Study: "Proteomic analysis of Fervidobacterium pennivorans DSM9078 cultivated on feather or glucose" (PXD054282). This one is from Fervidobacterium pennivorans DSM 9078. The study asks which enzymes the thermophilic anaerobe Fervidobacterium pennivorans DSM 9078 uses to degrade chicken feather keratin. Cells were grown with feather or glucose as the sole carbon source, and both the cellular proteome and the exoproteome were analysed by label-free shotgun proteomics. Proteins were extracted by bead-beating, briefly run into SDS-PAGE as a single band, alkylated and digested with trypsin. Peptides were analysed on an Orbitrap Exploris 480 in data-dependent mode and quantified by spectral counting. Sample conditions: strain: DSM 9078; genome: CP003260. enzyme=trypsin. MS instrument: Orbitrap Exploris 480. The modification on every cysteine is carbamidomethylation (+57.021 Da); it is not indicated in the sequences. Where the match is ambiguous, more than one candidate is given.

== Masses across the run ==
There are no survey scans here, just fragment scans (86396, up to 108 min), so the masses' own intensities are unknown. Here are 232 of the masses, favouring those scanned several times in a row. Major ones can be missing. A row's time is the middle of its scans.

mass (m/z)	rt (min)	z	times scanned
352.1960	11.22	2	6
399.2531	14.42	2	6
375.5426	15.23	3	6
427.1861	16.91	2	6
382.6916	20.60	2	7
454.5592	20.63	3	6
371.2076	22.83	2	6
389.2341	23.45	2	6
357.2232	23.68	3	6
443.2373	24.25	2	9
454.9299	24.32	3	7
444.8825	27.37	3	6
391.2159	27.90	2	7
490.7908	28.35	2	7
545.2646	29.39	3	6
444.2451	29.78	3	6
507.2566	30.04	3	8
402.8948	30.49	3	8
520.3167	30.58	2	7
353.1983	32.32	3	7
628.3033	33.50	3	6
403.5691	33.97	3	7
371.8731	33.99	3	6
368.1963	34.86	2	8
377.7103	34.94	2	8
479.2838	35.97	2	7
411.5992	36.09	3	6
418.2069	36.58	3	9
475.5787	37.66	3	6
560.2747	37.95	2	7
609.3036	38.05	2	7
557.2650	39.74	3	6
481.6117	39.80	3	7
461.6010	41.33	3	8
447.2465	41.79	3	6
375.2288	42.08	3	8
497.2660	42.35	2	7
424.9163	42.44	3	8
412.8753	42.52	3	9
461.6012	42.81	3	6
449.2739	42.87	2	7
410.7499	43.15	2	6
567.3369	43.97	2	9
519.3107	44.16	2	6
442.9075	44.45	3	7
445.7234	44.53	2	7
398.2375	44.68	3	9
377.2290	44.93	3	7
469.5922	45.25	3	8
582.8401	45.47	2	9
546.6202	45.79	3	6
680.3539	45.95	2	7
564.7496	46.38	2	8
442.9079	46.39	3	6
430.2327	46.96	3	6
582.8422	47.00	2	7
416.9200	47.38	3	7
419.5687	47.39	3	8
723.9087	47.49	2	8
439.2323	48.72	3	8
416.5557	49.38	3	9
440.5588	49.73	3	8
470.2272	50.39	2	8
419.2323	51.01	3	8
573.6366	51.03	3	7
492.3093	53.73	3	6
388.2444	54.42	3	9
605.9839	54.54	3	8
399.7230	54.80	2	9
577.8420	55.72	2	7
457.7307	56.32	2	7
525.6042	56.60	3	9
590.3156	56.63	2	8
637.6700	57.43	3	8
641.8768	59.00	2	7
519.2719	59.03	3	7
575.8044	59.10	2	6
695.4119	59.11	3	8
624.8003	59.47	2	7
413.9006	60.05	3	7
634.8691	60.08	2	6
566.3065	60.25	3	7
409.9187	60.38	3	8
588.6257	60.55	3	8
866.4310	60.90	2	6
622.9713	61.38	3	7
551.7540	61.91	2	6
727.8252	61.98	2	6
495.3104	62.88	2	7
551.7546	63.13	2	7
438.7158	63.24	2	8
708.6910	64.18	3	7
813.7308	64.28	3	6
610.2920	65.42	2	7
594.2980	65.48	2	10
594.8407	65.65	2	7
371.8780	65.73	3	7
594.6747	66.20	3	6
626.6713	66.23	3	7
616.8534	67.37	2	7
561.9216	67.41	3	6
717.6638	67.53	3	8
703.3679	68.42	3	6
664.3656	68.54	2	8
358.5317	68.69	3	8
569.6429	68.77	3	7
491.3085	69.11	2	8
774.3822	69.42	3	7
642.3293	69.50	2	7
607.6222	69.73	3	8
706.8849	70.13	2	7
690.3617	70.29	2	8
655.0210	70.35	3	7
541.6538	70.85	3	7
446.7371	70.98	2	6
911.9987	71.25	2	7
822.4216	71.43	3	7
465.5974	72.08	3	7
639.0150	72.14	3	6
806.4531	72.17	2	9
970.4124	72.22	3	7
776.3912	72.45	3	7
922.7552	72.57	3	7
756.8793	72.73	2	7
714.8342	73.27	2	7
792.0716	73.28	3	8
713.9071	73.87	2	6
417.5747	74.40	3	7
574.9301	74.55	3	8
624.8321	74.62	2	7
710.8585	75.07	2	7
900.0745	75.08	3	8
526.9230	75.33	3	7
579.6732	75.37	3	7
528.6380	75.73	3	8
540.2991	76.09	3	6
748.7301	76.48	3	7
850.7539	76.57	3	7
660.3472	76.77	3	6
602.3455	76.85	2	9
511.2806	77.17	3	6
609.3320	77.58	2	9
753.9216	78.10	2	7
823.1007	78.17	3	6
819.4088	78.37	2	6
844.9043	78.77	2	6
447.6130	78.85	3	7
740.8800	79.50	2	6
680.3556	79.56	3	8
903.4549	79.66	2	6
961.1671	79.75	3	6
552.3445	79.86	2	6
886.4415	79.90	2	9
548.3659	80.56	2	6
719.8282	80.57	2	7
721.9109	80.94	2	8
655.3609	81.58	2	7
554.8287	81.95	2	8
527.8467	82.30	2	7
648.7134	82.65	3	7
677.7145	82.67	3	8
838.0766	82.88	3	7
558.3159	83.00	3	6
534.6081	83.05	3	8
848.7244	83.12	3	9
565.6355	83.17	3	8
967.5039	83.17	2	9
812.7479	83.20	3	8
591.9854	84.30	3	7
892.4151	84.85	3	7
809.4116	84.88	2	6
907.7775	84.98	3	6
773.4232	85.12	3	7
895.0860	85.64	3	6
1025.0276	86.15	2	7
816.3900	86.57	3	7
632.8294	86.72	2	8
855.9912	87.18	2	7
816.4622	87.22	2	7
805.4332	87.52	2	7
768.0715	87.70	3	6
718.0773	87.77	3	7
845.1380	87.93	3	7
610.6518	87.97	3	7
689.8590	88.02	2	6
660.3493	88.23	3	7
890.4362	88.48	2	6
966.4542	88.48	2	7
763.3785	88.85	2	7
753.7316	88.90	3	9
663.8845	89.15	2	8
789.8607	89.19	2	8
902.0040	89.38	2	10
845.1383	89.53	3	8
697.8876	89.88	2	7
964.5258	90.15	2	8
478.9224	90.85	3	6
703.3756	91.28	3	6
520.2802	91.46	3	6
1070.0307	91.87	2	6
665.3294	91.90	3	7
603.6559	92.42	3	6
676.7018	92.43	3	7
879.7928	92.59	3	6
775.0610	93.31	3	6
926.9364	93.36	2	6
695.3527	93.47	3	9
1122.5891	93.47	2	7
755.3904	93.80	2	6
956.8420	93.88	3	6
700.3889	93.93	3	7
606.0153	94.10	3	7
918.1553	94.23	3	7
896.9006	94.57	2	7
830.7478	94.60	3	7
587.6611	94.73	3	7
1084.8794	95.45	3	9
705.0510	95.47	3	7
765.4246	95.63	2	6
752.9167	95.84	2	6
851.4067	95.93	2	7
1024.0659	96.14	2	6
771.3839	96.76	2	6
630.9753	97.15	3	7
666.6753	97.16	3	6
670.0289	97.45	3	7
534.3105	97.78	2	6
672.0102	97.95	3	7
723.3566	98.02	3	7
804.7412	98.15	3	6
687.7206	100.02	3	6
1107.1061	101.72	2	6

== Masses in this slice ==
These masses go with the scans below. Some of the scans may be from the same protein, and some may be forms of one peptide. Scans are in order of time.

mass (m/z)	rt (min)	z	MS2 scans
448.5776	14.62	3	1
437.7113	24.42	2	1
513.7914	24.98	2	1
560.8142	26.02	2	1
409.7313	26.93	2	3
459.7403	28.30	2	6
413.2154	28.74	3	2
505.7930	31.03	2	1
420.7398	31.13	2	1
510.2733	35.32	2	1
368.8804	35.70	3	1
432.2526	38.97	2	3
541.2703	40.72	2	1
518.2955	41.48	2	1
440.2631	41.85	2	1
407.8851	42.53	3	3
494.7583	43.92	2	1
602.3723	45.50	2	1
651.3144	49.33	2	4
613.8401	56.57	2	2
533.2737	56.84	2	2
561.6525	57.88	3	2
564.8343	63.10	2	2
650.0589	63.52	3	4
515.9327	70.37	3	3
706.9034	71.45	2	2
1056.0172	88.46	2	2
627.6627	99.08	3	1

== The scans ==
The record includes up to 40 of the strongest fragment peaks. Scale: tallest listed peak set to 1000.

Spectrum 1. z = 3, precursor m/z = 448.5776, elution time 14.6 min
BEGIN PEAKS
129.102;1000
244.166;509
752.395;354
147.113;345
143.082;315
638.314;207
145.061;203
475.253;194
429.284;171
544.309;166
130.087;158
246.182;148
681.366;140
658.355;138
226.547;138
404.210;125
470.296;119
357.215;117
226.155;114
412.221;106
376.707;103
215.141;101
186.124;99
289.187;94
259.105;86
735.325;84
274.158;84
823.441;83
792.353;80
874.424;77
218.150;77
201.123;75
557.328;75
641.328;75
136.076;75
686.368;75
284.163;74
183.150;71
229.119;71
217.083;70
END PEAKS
Fragment assignments: [(147.113, "y1+ +K"), (244.166, "y2+ +P"), (429.284, "y4+ +GK"), (215.141, "y4++"), (544.309, "y5+ +D"), (658.355, "y6+ +N"), (874.424, "y8+ +SE"), (357.215, "b3+ +KVE"), (470.296, "b4+ +I"), (557.328, "b5+ +S"), (686.368, "b6+ +E"), (129.102, "y1-H2O+"), (130.087, "y1-NH3+"), (226.155, "y2-H2O+"), (641.328, "y6-NH3+")]
Top hit: KVEISENDGKPK
Estimated confidence: 0.99
Alternatives: none
Further peaks fit a co-eluting peptide: SGNYADAAK [z=2] - b2+ 145.061, y2+ 218.150, b3+ 259.105, y3+ 289.187, y5+ 475.253, y6+ 638.314

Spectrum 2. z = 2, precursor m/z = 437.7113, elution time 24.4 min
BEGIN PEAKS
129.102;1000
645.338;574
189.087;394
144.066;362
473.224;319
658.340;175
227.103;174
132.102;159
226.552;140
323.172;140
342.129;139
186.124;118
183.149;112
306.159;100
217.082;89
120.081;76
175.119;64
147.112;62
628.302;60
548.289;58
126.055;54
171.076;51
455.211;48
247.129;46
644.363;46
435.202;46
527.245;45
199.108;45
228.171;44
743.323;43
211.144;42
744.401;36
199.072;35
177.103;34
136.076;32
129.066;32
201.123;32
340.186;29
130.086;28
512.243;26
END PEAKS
Fragment assignments: [(132.102, "y1+ +L"), (247.129, "y2+ +D"), (473.224, "y4+ +PE"), (658.340, "y6+ +GK"), (217.082, "b2+ +DT"), (743.323, "b7+"), (455.211, "y4-H2O+"), (199.072, "b2-H2O+"), (189.087, "a2+"), (342.129, "internal PED")]
Top hit: DTGKPEDL
Estimated confidence: 0.95
Alternatives: none

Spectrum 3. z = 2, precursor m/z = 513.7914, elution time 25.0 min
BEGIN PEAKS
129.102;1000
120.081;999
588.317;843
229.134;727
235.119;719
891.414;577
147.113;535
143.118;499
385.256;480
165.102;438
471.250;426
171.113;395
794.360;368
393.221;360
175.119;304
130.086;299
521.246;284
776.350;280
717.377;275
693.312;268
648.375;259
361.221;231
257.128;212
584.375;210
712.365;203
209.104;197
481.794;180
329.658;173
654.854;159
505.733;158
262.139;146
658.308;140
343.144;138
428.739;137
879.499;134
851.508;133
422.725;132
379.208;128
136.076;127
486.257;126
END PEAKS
Fragment assignments: [(147.113, "y1+ +K"), (648.375, "y6+"), (393.221, "y7++ +H"), (428.739, "y8++ +A"), (171.113, "b2+ +GL"), (379.208, "b4+ +AH"), (129.102, "y1-H2O+"), (130.086, "y1-NH3+"), (584.375, "y6-CH4SO+"), (361.221, "y7-CH4SO++"), (143.118, "a2+"), (481.794, "precursor-CH4SO++")]
Top hit: GLAHAVLM[Oxidation]AK
Estimated confidence: 0.90
Alternatives: none

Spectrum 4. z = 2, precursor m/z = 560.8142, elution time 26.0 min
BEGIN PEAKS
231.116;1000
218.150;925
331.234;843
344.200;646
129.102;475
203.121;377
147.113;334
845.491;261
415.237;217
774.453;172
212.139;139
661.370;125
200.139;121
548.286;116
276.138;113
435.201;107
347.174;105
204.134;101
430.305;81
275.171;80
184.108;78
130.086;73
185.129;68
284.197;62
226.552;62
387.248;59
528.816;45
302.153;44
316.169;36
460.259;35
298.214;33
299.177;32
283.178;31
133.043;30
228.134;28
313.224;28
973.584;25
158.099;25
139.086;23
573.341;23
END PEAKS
Fragment assignments: [(147.113, "y1+ +K"), (204.134, "y2+ +G"), (275.171, "y3+ +A"), (435.201, "y4+ +C"), (548.286, "y5+ +L"), (661.370, "y6+ +I"), (774.453, "y7+ +I"), (845.491, "y8+ +A"), (973.584, "y9+ +K"), (276.138, "b2+ +M[Oxidation]K"), (347.174, "b3+ +A"), (460.259, "b4+ +I"), (573.341, "b5+ +I"), (129.102, "y1-H2O+"), (130.086, "y1-NH3+"), (212.139, "b2-CH4SO+"), (283.178, "b3-CH4SO+"), (528.816, "precursor-CH4SO++"), (298.214, "internal AII"), (313.224, "internal KAI"), (133.043, "immonium C(cam)")]
Top hit: M[Oxidation]KAIILCAGK
Estimated confidence: 0.99
Alternatives: none

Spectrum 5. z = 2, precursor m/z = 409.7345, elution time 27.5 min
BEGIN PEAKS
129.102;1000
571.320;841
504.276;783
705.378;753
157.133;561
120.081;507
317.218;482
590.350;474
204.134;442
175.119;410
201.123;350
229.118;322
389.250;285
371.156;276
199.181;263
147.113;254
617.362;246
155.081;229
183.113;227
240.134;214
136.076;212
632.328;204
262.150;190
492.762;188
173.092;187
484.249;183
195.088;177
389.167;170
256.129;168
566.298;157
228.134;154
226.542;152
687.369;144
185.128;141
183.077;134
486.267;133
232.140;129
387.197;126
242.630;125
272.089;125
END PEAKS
Fragment assignments: [(147.113, "y1+ +K"), (204.134, "y2+ +G"), (317.218, "y3+ +I"), (590.350, "y6+ +SSV"), (705.378, "y7+ +D"), (229.118, "b2+ +ID"), (129.102, "y1-H2O+"), (687.369, "y7-H2O+"), (201.123, "a2+"), (389.167, "internal DSSV")]
Top hit: IDSSVIGK
Estimated confidence: 0.99
Alternatives: none

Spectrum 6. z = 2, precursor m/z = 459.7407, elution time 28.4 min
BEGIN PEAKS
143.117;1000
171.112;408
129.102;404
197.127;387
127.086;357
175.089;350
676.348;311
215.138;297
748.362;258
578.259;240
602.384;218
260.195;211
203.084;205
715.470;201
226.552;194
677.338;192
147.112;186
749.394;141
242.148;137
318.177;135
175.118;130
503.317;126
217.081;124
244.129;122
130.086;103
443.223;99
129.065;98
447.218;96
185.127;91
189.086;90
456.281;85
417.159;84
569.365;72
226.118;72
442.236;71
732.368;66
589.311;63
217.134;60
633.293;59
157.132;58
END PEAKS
Fragment assignments: [(147.112, "y1+ +K"), (318.177, "y3+ +GN"), (447.218, "y4+ +E"), (578.259, "y5+ +M"), (748.362, "y7+ +AV"), (171.112, "b2+ +GI"), (242.148, "b3+ +A"), (129.102, "y1-H2O+"), (130.086, "y1-NH3+"), (244.129, "y2-NH3+"), (143.117, "a2+")]
Top hit: GIAVMEGNK
Estimated confidence: 0.99
Alternatives: none

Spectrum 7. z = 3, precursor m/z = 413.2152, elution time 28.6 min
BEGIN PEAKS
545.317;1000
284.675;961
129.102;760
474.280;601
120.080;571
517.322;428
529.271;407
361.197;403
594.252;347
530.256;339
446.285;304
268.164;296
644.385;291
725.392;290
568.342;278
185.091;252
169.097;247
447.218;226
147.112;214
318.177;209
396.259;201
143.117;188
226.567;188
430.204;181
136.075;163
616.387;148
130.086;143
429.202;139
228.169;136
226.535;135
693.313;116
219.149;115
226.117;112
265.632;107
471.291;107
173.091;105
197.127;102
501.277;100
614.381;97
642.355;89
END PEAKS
Against scan 6, the neutral mass is about 319.16 Da heavier. The peaks in common include that scan's y1+, y3+ and y4+.
Fragment assignments: [(147.112, "y1+ +K"), (318.177, "y3+ +GN"), (447.218, "y4+ +E"), (594.252, "y5+ +M[Oxidation]"), (361.197, "b3+ +RFG"), (474.280, "b4+ +I"), (545.317, "b5+ +A"), (644.385, "b6+ +V"), (129.102, "y1-H2O+"), (130.086, "y1-NH3+"), (530.256, "y5-CH4SO+"), (446.285, "a4+"), (517.322, "a5+"), (616.387, "a6+"), (120.080, "immonium F")]
Top hit: RFGIAVM[Oxidation]EGNK
Estimated confidence: 0.99
Alternatives: none

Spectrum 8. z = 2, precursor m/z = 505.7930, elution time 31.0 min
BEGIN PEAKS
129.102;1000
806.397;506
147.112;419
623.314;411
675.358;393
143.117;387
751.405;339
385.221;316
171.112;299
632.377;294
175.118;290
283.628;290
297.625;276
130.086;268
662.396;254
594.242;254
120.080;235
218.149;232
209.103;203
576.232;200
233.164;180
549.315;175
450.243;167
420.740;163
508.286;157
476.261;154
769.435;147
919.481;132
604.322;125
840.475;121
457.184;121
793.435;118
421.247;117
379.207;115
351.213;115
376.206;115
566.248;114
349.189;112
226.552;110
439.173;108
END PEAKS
Compared with scan 3, this peptide measures about 16.00 Da lighter. Recurring here: that scan's b2+, b4+ and y1+. Moved by the same mass, divided by the ion's charge: that scan's y6+ to 632.377, y7++ to 385.221, y8++ to 420.740.
Fragment assignments: [(147.112, "y1+ +K"), (218.149, "y2+ +A"), (349.189, "y3+ +M"), (632.377, "y6+ +AVL"), (769.435, "y7+ +H"), (385.221, "y7++"), (840.475, "y8+ +A"), (420.740, "y8++"), (171.112, "b2+ +GL"), (379.207, "b4+ +AH"), (450.243, "b5+ +A"), (549.315, "b6+ +V"), (662.396, "b7+ +L"), (793.435, "b8+ +M"), (129.102, "y1-H2O+"), (130.086, "y1-NH3+"), (143.117, "a2+"), (351.213, "a4+")]
Top hit: GLAHAVLMAK
Estimated confidence: 0.99
Alternatives: none
Further peaks fit a co-eluting peptide: HTMSHIMAQAVMR [z=3] - y1+ 175.118, b4+ 457.184, y4+ 476.261, b5+ 594.242, y5+ 604.322, y6+ 675.358, y7+ 806.397, y8+ 919.481

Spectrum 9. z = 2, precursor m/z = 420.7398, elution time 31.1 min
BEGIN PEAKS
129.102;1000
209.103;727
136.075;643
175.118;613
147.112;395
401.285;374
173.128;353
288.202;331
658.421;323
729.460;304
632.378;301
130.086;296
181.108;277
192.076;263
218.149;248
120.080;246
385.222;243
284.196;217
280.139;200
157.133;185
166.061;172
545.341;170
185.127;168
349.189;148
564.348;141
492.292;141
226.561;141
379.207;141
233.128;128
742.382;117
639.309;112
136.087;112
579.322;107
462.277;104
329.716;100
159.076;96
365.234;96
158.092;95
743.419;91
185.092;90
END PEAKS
Relative to scan 8, this peptide measures about 170.11 Da lighter. Shared peaks include scan 8's y1+, y2+, y3+, y6+ and y7++. Moved by the same mass: scan 8's b4+ to 209.103 (b2+ here), b5+ to 280.139 (b3+ here), b6+ to 379.207 (b4+ here), b7+ to 492.292 (b5+ here).
Fragment assignments: [(147.112, "y1+ +K"), (218.149, "y2+ +A"), (349.189, "y3+ +M"), (462.277, "y4+ +L"), (632.378, "y6+ +AV"), (385.222, "y7++ +H"), (209.103, "b2+ +AH"), (280.139, "b3+ +A"), (379.207, "b4+ +V"), (492.292, "b5+ +L"), (129.102, "y1-H2O+"), (130.086, "y1-NH3+"), (181.108, "a2+"), (284.196, "internal AVL")]
Top hit: AHAVLMAK
Estimated confidence: 0.99
Alternatives: none

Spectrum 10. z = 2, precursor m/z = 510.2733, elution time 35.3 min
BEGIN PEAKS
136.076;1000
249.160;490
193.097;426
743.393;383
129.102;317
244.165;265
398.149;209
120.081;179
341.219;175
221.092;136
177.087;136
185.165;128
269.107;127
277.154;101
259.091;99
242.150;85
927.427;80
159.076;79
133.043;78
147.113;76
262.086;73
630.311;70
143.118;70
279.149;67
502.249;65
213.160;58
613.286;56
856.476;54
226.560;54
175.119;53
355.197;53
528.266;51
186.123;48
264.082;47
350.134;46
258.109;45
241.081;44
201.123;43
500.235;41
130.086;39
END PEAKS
Fragment assignments: [(147.113, "y1+ +K"), (244.165, "y2+ +P"), (502.249, "y4+ +EE"), (630.311, "y5+ +Q"), (743.393, "y6+ +L"), (856.476, "y7+ +I"), (277.154, "b2+ +YI"), (129.102, "y1-H2O+"), (130.086, "y1-NH3+"), (355.197, "y3-H2O+"), (613.286, "y5-NH3+"), (249.160, "a2+"), (241.081, "internal EE-H2O"), (242.150, "internal LQ"), (258.109, "internal QE"), (259.091, "internal EE"), (500.235, "internal LQEE"), (136.076, "immonium Y")]
Top hit: YILQEEPK
Estimated confidence: 0.99
Alternatives: none

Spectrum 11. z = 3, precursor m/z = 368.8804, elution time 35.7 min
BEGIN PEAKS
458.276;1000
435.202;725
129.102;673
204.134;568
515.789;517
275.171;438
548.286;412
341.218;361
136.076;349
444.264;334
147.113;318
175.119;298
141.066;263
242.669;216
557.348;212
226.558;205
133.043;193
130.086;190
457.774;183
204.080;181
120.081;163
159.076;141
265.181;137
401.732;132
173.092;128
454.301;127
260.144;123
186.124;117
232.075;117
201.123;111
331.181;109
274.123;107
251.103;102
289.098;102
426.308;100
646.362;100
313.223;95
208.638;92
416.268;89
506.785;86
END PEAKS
Against scan 4, this peptide measures about 15.99 Da lighter. Shared peaks include scan 4's y1+, y2+, y3+, y4+ and y5+. Shifted by that mass: that scan's b2+ to 260.144, b3+ to 331.181, b4+ to 444.264, b5+ to 557.348.
Fragment assignments: [(147.113, "y1+ +K"), (204.134, "y2+ +G"), (275.171, "y3+ +A"), (435.202, "y4+ +C"), (548.286, "y5+ +L"), (260.144, "b2+ +MK"), (331.181, "b3+ +A"), (444.264, "b4+ +I"), (557.348, "b5+ +I"), (129.102, "y1-H2O+"), (130.086, "y1-NH3+"), (186.124, "y2-H2O+"), (416.268, "a4+"), (289.098, "internal CAG"), (313.223, "internal KAI"), (426.308, "internal KAII"), (133.043, "immonium C(cam)")]
Top hit: MKAIILCAGK
Estimated confidence: 0.99
Alternatives: none

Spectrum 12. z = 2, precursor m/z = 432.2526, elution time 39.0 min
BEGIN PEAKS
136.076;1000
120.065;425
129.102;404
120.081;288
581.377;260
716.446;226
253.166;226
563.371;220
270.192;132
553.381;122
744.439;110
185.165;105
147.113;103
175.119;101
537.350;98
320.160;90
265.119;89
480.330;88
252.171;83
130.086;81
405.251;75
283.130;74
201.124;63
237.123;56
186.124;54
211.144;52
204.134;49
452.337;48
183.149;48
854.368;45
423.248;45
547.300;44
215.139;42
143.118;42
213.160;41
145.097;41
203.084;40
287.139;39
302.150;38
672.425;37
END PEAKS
Fragment assignments: [(120.065, "y1+ +T"), (283.130, "y2+ +Y"), (270.192, "b2+ +LR"), (480.330, "b4+ +PL"), (581.377, "b5+ +T"), (744.439, "b6+ +Y"), (265.119, "y2-H2O+"), (253.166, "b2-NH3+"), (563.371, "b5-H2O+"), (452.337, "a4+"), (553.381, "a5+"), (716.446, "a6+"), (423.248, "precursor-H2O++"), (183.149, "internal PL-CO"), (211.144, "internal PL"), (215.139, "internal LT"), (136.076, "immonium Y")]
Top hit: LRPLTYT
Estimated confidence: 0.95
Alternatives: none

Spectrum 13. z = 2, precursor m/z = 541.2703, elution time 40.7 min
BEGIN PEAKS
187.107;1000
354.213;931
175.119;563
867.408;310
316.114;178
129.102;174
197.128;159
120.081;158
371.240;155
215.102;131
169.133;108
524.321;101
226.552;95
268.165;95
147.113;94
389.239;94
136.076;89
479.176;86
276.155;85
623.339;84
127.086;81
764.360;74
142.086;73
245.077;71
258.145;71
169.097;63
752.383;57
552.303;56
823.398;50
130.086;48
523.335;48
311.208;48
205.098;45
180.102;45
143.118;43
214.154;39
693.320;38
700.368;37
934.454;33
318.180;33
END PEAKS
Against scan 7, the neutral mass is about 156.10 Da lighter. The peaks in common include that scan's y1+. Shifted by that mass: that scan's b3+ to 205.098 (b2+ here), b4+ to 318.180 (b3+ here).
Fragment assignments: [(147.113, "y1+ +K"), (693.320, "y6+"), (934.454, "y9+ +GIA"), (205.098, "b2+ +FG"), (318.180, "b3+ +I"), (764.360, "b7+"), (129.102, "y1-H2O+"), (130.086, "y1-NH3+"), (700.368, "b7-CH4SO+"), (120.081, "immonium F")]
Top hit: FGIAVM[Oxidation]EGNK
Estimated confidence: 0.90
Alternatives: none
Further peaks fit a co-eluting peptide: DVDEAYLEK [z=2] - b2+ 215.102, y2+ 276.155, y3+ 389.239, y4+ 552.303, y5+ 623.339, y6+ 752.383, y7+ 867.408

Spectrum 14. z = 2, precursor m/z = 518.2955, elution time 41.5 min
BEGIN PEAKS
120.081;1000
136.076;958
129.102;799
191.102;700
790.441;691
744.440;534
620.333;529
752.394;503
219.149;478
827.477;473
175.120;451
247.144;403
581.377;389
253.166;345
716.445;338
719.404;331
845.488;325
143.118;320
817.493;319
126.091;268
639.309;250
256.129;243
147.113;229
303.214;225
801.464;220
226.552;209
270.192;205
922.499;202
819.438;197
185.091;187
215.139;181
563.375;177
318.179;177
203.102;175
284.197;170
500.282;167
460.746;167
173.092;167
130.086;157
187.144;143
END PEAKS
Against scan 12, the neutral mass is about 172.09 Da heavier. Recurring here: that scan's b2+, b5+ and b6+.
Fragment assignments: [(191.102, "y2+ +TA"), (922.499, "y8+"), (270.192, "b2+ +LR"), (581.377, "b5+ +PLT"), (744.440, "b6+ +Y"), (845.488, "b7+ +T"), (173.092, "y2-H2O+"), (253.166, "b2-NH3+"), (827.477, "b7-H2O+"), (716.445, "a6+"), (817.493, "a7+"), (136.076, "immonium Y")]
Top hit: LRPLTYTTA
Estimated confidence: 0.99
Alternatives: none

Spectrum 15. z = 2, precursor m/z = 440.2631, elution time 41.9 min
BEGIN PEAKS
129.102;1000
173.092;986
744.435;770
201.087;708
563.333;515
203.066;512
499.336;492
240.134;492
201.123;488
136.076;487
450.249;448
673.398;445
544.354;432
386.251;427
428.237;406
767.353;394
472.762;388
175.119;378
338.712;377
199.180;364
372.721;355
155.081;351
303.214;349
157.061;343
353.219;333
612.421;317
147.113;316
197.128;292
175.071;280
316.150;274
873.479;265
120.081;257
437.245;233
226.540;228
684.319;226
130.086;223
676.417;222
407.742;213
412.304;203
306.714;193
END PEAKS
Fragment assignments: -
Top hit: not identified

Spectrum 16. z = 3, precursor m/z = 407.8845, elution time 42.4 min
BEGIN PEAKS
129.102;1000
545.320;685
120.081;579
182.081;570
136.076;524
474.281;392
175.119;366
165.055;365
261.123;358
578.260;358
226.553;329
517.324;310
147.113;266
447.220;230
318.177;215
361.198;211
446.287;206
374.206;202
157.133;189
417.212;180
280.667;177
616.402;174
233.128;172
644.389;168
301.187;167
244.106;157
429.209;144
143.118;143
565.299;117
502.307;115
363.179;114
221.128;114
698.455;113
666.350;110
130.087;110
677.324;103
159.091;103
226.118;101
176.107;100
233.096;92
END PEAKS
Against scan 7, the neutral mass is about 15.99 Da lighter. Recurring here: that scan's b3+, b4+, b5+, b6+, y1+, y3+ and y4+. Shifted by that mass: that scan's y5+ to 578.260.
Fragment assignments: [(147.113, "y1+ +K"), (318.177, "y3+ +GN"), (447.220, "y4+ +E"), (578.260, "y5+ +M"), (677.324, "y6+ +V"), (361.198, "b3+ +RFG"), (474.281, "b4+ +I"), (545.320, "b5+ +A"), (644.389, "b6+ +V"), (129.102, "y1-H2O+"), (130.087, "y1-NH3+"), (429.209, "y4-H2O+"), (446.287, "a4+"), (517.324, "a5+"), (120.081, "immonium F")]
Top hit: RFGIAVMEGNK
Estimated confidence: 0.99
Alternatives: none

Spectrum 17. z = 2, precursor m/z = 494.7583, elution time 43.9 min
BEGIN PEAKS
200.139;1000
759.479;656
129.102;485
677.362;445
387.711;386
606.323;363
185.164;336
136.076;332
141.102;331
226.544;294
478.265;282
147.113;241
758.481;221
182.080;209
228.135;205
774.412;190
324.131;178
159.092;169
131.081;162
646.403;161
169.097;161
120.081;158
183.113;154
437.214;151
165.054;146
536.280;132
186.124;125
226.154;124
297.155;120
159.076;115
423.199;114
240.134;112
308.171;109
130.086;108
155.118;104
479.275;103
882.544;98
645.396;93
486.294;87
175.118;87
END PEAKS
Fragment assignments: [(182.080, "y1+ +Y"), (159.076, "b2+ +GT"), (240.134, "b3-H2O+"), (131.081, "a2+"), (136.076, "immonium Y")]
Top hit: GTVEGHIIY
Estimated confidence: 0.30
Alternatives: none

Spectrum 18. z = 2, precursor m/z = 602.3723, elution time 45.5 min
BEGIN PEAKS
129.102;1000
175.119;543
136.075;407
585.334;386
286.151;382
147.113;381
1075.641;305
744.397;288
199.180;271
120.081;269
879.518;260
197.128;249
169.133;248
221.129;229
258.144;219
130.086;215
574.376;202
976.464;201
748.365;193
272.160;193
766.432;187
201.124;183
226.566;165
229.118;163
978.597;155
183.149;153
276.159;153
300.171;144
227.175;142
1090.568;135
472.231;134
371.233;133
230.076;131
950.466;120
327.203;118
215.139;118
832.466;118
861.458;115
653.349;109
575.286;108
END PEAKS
Fragment assignments: [(147.113, "y1+ +K"), (276.159, "y2+ +E"), (653.349, "y5+ +YTI"), (766.432, "y6+ +L"), (879.518, "y7+ +I"), (978.597, "y8+ +V"), (1075.641, "y9+ +P"), (129.102, "y1-H2O+"), (130.086, "y1-NH3+"), (258.144, "y2-H2O+"), (371.233, "y3-H2O+"), (136.075, "immonium Y")]
Top hit: KPVILYTIEK
Estimated confidence: 0.99
Alternatives: none

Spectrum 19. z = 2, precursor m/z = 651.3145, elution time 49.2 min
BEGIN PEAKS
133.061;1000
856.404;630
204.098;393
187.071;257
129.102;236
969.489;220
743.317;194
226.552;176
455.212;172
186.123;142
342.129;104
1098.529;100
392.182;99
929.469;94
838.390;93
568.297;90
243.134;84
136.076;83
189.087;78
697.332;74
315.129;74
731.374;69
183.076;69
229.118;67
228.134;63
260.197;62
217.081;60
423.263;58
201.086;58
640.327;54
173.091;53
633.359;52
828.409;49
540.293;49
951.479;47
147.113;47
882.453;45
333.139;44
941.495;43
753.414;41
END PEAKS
Fragment assignments: [(133.061, "y1+ +N"), (204.098, "y2+ +A"), (333.139, "y3+ +E"), (217.081, "b2+ +DT"), (743.317, "b7+"), (856.404, "b8+ +L"), (969.489, "b9+ +I"), (1098.529, "b10+ +E"), (187.071, "y2-NH3+"), (315.129, "y3-H2O+"), (838.390, "b8-H2O+"), (951.479, "b9-H2O+"), (189.087, "a2+"), (828.409, "a8+"), (941.495, "a9+"), (173.091, "internal EA-CO"), (183.076, "internal EA-H2O"), (186.123, "internal GK"), (201.086, "internal EA"), (229.118, "internal DL"), (243.134, "internal IE"), (342.129, "internal PED"), (455.212, "internal PEDL"), (568.297, "internal PEDLI")]
Top hit: DTGKPEDLIEAN
Estimated confidence: 0.99
Alternatives: none

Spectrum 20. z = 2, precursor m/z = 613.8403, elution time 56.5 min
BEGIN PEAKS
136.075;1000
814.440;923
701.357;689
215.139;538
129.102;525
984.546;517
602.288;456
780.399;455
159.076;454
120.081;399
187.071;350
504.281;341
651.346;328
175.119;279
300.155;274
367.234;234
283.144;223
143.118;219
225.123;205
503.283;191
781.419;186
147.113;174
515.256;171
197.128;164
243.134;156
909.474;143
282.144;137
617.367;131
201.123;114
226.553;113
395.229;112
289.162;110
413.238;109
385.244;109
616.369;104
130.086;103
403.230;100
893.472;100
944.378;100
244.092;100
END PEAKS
Fragment assignments: [(175.119, "y1+ +R"), (289.162, "y2+ +N"), (515.256, "y4+ +PE"), (602.288, "y5+ +S"), (701.357, "y6+ +V"), (814.440, "y7+ +I"), (984.546, "y9+ +GI"), (243.134, "b2+ +EI"), (300.155, "b3+ +G"), (413.238, "b4+ +I"), (225.123, "b2-H2O+"), (282.144, "b3-H2O+"), (395.229, "b4-H2O+"), (215.139, "a2+"), (385.244, "a4+"), (244.092, "internal EN")]
Top hit: EIGIIVSPENR
Estimated confidence: 0.99
Alternatives: none
Further peaks fit a co-eluting peptide: YFKDM[Oxidation]QDIEFTVER [z=3] - y3+ 403.230, y5+ 651.346, y7+ 893.472, b7+ 944.378

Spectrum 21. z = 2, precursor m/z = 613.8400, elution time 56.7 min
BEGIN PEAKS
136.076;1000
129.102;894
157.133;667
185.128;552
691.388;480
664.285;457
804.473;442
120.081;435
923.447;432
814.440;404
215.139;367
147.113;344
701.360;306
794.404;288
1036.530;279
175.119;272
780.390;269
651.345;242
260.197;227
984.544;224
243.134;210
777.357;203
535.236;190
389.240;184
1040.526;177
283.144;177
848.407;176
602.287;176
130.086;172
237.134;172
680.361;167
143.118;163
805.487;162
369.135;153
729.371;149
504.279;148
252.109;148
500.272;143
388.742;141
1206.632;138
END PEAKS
The same precursor as scan 20 and at about the same time. The peaks in common include scan 20's b2+, y1+, y5+, y6+, y7+ and y9+.
Fragment assignments: [(175.119, "y1+ +R"), (602.287, "y5+"), (701.360, "y6+ +V"), (814.440, "y7+ +I"), (984.544, "y9+ +GI"), (243.134, "b2+ +EI"), (215.139, "a2+")]
Top hit: EIGIIVSPENR
Estimated confidence: 0.99
Alternatives: none

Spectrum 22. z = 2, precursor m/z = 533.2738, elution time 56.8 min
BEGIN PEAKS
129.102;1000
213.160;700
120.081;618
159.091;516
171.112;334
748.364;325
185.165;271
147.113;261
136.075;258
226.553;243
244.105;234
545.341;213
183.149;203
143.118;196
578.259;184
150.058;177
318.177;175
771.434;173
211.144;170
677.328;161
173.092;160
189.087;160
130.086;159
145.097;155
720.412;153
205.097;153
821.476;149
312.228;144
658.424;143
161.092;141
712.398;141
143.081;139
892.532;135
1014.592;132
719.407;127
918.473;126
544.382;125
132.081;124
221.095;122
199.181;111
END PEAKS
Against scan 13, this peptide measures about 15.99 Da lighter. The peaks in common include scan 13's b2+, b3+ and y1+. Shifted by that mass: scan 13's b7+ to 748.364, y6+ to 677.328, y9+ to 918.473.
Fragment assignments: [(147.113, "y1+ +K"), (578.259, "y5+"), (677.328, "y6+ +V"), (918.473, "y9+ +GIA"), (205.097, "b2+ +FG"), (318.177, "b3+ +I"), (748.364, "b7+"), (129.102, "y1-H2O+"), (130.086, "y1-NH3+"), (120.081, "immonium F")]
Top hit: FGIAVMEGNK
Estimated confidence: 0.99
Alternatives: none

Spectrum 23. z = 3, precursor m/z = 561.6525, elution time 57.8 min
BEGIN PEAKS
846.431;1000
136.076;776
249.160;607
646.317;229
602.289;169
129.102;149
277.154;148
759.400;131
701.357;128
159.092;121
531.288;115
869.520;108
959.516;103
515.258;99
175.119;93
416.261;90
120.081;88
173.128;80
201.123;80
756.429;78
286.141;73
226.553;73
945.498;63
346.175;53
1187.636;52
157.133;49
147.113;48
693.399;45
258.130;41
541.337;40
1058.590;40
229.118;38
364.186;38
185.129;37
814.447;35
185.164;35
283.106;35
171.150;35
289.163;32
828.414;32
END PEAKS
Compared with scan 20, the neutral mass is about 456.27 Da heavier. Recurring here: scan 20's y1+, y2+, y4+, y5+, y6+ and y7+. Shifted by that mass: scan 20's b3+ to 756.429 (b8+ here), b4+ to 869.520 (b9+ here).
Fragment assignments: [(175.119, "y1+ +R"), (289.163, "y2+ +N"), (515.258, "y4+ +PE"), (258.130, "y4++"), (602.289, "y5+ +S"), (701.357, "y6+ +V"), (814.447, "y7+ +I"), (756.429, "b8+"), (869.520, "b9+ +I"), (541.337, "b11++ +IV")]
Top hit: SAGIKEIGIIVSPENR
Estimated confidence: 0.90
Alternatives: none
Further peaks fit a co-eluting peptide: YLSIDDIQR [z=2] - b2+ 277.154, b3+ 364.186, y3+ 416.261, y4+ 531.288, y5+ 646.317, y6+ 759.400, y7+ 846.431, y8+ 959.516

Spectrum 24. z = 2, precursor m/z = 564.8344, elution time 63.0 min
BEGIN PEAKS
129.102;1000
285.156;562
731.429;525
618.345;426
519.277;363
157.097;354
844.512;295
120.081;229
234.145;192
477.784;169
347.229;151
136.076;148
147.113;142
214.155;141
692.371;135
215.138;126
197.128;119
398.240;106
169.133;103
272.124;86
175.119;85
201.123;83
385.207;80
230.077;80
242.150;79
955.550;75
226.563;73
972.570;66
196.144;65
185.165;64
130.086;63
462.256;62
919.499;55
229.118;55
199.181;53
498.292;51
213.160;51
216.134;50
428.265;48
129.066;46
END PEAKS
Fragment assignments: [(147.113, "y1+ +K"), (234.145, "y2+ +S"), (347.229, "y3+ +L"), (462.256, "y4+ +D"), (519.277, "y5+ +G"), (618.345, "y6+ +V"), (731.429, "y7+ +I"), (844.512, "y8+ +I"), (972.570, "y9+ +Q"), (157.097, "b2+ +GV"), (285.156, "b3+ +Q"), (398.240, "b4+ +I"), (130.086, "y1-NH3+"), (216.134, "y2-H2O+"), (955.550, "y9-NH3+"), (477.784, "y9-H2O++"), (129.102, "a2+"), (185.165, "internal IV-CO"), (201.123, "internal LS"), (213.160, "internal IV"), (214.155, "internal QI-CO"), (229.118, "internal DL"), (242.150, "internal QI"), (272.124, "internal VGD"), (385.207, "internal IVGD")]
Top hit: GVQIIVGDLSK
Estimated confidence: 0.99
Alternatives: none

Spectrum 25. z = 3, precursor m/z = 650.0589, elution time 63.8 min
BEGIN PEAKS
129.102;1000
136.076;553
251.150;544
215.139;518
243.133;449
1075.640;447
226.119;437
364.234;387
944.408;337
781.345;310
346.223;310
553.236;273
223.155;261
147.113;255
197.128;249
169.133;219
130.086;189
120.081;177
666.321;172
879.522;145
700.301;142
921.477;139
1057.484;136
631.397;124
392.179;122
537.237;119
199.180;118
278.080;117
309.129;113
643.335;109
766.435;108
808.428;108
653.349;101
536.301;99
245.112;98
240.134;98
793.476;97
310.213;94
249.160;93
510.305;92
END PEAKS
Relative to scan 18, the neutral mass is about 744.42 Da heavier. The peaks in common include that scan's y1+, y5+, y6+, y7+ and y9+.
Fragment assignments: [(147.113, "y1+ +K"), (653.349, "y5+"), (766.435, "y6+ +L"), (879.522, "y7+ +I"), (1075.640, "y9+ +PV"), (251.150, "b2+ +HL"), (364.234, "b3+ +I"), (631.397, "b6+ +PVA"), (129.102, "y1-H2O+"), (130.086, "y1-NH3+"), (346.223, "b3-H2O+"), (223.155, "a2+"), (310.213, "internal IPV"), (510.305, "internal PVANK"), (136.076, "immonium Y")]
Top hit: HLIPVANKPVILYTIEK
Estimated confidence: 0.99
Alternatives: none

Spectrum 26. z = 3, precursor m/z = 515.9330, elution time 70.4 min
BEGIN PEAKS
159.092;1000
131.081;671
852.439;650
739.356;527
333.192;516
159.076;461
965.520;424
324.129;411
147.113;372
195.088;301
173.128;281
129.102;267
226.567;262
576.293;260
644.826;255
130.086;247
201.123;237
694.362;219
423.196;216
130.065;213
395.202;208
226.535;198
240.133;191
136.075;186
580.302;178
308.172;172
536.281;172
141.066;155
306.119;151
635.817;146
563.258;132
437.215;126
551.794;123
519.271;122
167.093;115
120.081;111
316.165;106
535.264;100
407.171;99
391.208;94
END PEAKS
Fragment assignments: [(147.113, "y1+ +K"), (333.192, "y2+ +W"), (519.271, "y3+ +W"), (576.293, "y4+ +G"), (739.356, "y5+ +Y"), (852.439, "y6+ +I"), (965.520, "y7+ +I"), (551.794, "y8++ +H"), (580.302, "y9++ +G"), (644.826, "y10++ +E"), (159.076, "b2+ +GT"), (129.102, "y1-H2O+"), (130.086, "y1-NH3+"), (316.165, "y2-NH3+"), (635.817, "y10-H2O++"), (141.066, "b2-H2O+"), (240.133, "b3-H2O+"), (563.258, "b6-H2O+"), (131.081, "a2+"), (167.093, "internal GH-CO"), (173.128, "internal TV-CO"), (195.088, "internal GH"), (201.123, "internal TV"), (306.119, "internal EGH-H2O"), (308.172, "internal GHI"), (324.129, "internal EGH"), (407.171, "internal YGW"), (423.196, "internal VEGH"), (437.215, "internal EGHI"), (136.075, "immonium Y"), (159.092, "immonium W")]
Top hit: GTVEGHIIYGWWK
Estimated confidence: 0.99
Alternatives: none

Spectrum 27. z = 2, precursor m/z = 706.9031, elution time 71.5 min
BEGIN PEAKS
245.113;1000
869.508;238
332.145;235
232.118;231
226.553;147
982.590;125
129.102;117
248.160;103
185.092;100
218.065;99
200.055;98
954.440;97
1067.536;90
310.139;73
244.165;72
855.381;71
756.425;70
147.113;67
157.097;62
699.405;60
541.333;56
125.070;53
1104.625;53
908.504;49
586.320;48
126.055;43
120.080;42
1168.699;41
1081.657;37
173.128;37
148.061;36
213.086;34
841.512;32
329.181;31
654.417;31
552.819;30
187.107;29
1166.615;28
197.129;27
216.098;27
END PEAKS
Compared with scan 23, the neutral mass is about 270.14 Da lighter. Shared peaks include that scan's b8+, b9+ and b11++. Moved by the same mass: that scan's y4+ to 245.113 (y2+ here), y5+ to 332.145 (y3+ here).
Fragment assignments: [(148.061, "y1+ +E"), (245.113, "y2+ +P"), (332.145, "y3+ +S"), (216.098, "b3+ +SAG"), (329.181, "b4+ +I"), (586.320, "b6+ +KE"), (699.405, "b7+ +I"), (756.425, "b8+ +G"), (869.508, "b9+ +I"), (982.590, "b10+ +I"), (1081.657, "b11+ +V"), (541.333, "b11++"), (1168.699, "b12+ +S"), (841.512, "a9+"), (157.097, "internal SP-CO"), (185.092, "internal SP"), (187.107, "internal VS")]
Top hit: SAGIKEIGIIVSPE
Estimated confidence: 0.99
Alternatives: none

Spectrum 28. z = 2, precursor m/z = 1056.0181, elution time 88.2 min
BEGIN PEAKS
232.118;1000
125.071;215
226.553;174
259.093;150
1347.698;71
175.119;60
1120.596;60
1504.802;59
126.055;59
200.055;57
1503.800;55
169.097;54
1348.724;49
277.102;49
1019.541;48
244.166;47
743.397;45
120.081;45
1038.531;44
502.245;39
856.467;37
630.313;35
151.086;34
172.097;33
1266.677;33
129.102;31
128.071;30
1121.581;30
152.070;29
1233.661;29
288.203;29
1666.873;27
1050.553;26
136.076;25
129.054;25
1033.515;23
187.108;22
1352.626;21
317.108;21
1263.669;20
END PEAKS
Compared with scan 10, the neutral mass is about 1091.49 Da heavier. Recurring here: that scan's y2+, y4+, y5+, y6+ and y7+.
Fragment assignments: [(244.166, "y2+ +PK"), (502.245, "y4+ +EE"), (630.313, "y5+ +Q"), (743.397, "y6+ +L"), (856.467, "y7+ +I"), (1019.541, "y8+ +Y"), (1120.596, "y9+ +T"), (1233.661, "y10+ +L"), (1347.698, "y11+ +N"), (1503.800, "y13+ +GV"), (1666.873, "y14+ +Y"), (317.108, "b4+"), (129.102, "y1-H2O+"), (136.076, "immonium Y"), (1504.802, "y13+ 13C")]
Top hit: GDGSQYGVNLTYILQEEPK
Estimated confidence: 0.99
Alternatives: none

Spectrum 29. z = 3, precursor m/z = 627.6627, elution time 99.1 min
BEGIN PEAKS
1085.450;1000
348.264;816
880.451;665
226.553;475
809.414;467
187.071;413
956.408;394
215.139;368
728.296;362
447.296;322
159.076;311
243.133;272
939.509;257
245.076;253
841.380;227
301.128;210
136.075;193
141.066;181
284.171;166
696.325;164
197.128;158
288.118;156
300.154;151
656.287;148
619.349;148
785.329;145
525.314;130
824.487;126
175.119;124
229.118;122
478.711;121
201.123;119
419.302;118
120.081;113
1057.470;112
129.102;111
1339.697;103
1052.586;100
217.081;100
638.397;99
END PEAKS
Fragment assignments: [(284.171, "y2+ +HK"), (525.314, "y4+ +IQ"), (638.397, "y5+ +L"), (939.509, "y7+ +DW"), (1052.586, "y8+ +I"), (1339.697, "y11+ +TDA"), (187.071, "b2+ +GE"), (300.154, "b3+ +L"), (129.102, "y1-H2O+"), (159.076, "a2+")]
Top hit: GELEITDAIDWLIQHK
Estimated confidence: 0.99
Alternatives: none

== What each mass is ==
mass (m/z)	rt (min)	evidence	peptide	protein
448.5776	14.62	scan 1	KVEISENDGKPK	Glucose-1-phosphate thymidylylransferase, long form (H9UEH5)
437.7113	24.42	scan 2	DTGKPEDL	Glucose-1-phosphate thymidylylransferase, long form (H9UEH5)
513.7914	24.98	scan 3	GLAHAVLM[Oxidation]AK	Glucose-1-phosphate thymidylylransferase, long form (H9UEH5)
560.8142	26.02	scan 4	M[Oxidation]KAIILCAGK	Glucose-1-phosphate thymidylylransferase, long form (H9UEH5)
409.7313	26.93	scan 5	IDSSVIGK	Glucose-1-phosphate thymidylylransferase, long form (H9UEH5)
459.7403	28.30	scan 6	GIAVMEGNK	Glucose-1-phosphate thymidylylransferase, long form (H9UEH5)
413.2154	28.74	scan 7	RFGIAVM[Oxidation]EGNK	Glucose-1-phosphate thymidylylransferase, long form (H9UEH5)
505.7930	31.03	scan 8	GLAHAVLMAK	Glucose-1-phosphate thymidylylransferase, long form (H9UEH5)
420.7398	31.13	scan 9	AHAVLMAK	Glucose-1-phosphate thymidylylransferase, long form (H9UEH5)
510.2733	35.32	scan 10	YILQEEPK	Glucose-1-phosphate thymidylylransferase, long form (H9UEH5)
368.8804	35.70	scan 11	MKAIILCAGK	Glucose-1-phosphate thymidylylransferase, long form (H9UEH5)
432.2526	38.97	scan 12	LRPLTYT	Glucose-1-phosphate thymidylylransferase, long form (H9UEH5)
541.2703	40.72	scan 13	FGIAVM[Oxidation]EGNK	Glucose-1-phosphate thymidylylransferase, long form (H9UEH5)
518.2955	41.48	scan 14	LRPLTYTTA	Glucose-1-phosphate thymidylylransferase, long form (H9UEH5)
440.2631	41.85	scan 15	no label	-
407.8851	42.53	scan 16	RFGIAVMEGNK	Glucose-1-phosphate thymidylylransferase, long form (H9UEH5)
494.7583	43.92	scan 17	GTVEGHIIY (only a guess)	Glucose-1-phosphate thymidylylransferase, long form (H9UEH5), if the peptide is right
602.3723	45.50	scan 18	KPVILYTIEK	Glucose-1-phosphate thymidylylransferase, long form (H9UEH5)
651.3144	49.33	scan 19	DTGKPEDLIEAN	Glucose-1-phosphate thymidylylransferase, long form (H9UEH5)
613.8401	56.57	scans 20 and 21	EIGIIVSPENR	Glucose-1-phosphate thymidylylransferase, long form (H9UEH5)
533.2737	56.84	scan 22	FGIAVMEGNK	Glucose-1-phosphate thymidylylransferase, long form (H9UEH5)
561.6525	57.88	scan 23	SAGIKEIGIIVSPENR	Glucose-1-phosphate thymidylylransferase, long form (H9UEH5)
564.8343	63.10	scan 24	GVQIIVGDLSK	Glucose-1-phosphate thymidylylransferase, long form (H9UEH5)
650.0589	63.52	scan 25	HLIPVANKPVILYTIEK	Glucose-1-phosphate thymidylylransferase, long form (H9UEH5)
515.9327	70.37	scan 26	GTVEGHIIYGWWK	Glucose-1-phosphate thymidylylransferase, long form (H9UEH5)
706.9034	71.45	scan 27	SAGIKEIGIIVSPE	Glucose-1-phosphate thymidylylransferase, long form (H9UEH5)
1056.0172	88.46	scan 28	GDGSQYGVNLTYILQEEPK	Glucose-1-phosphate thymidylylransferase, long form (H9UEH5)
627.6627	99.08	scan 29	GELEITDAIDWLIQHK	Glucose-1-phosphate thymidylylransferase, long form (H9UEH5)

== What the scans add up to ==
- Scans 1, 2, 3, 4, 5, 6, 7, 8, 9, 10, 11, 12, 13, 14, 16, 18, 19, 20, 21, 22, 23, 24, 25, 26, 27, 28 and 29: 22 peptides of Glucose-1-phosphate thymidylylransferase, long form (Ferpe_1869, H9UEH5). These scans cover residues 1-10, 14-22, 24-40, 43-58, 66-94, 142-152, 192-232 and 324-354 of its 359 residues. Scan 17 may belong here too.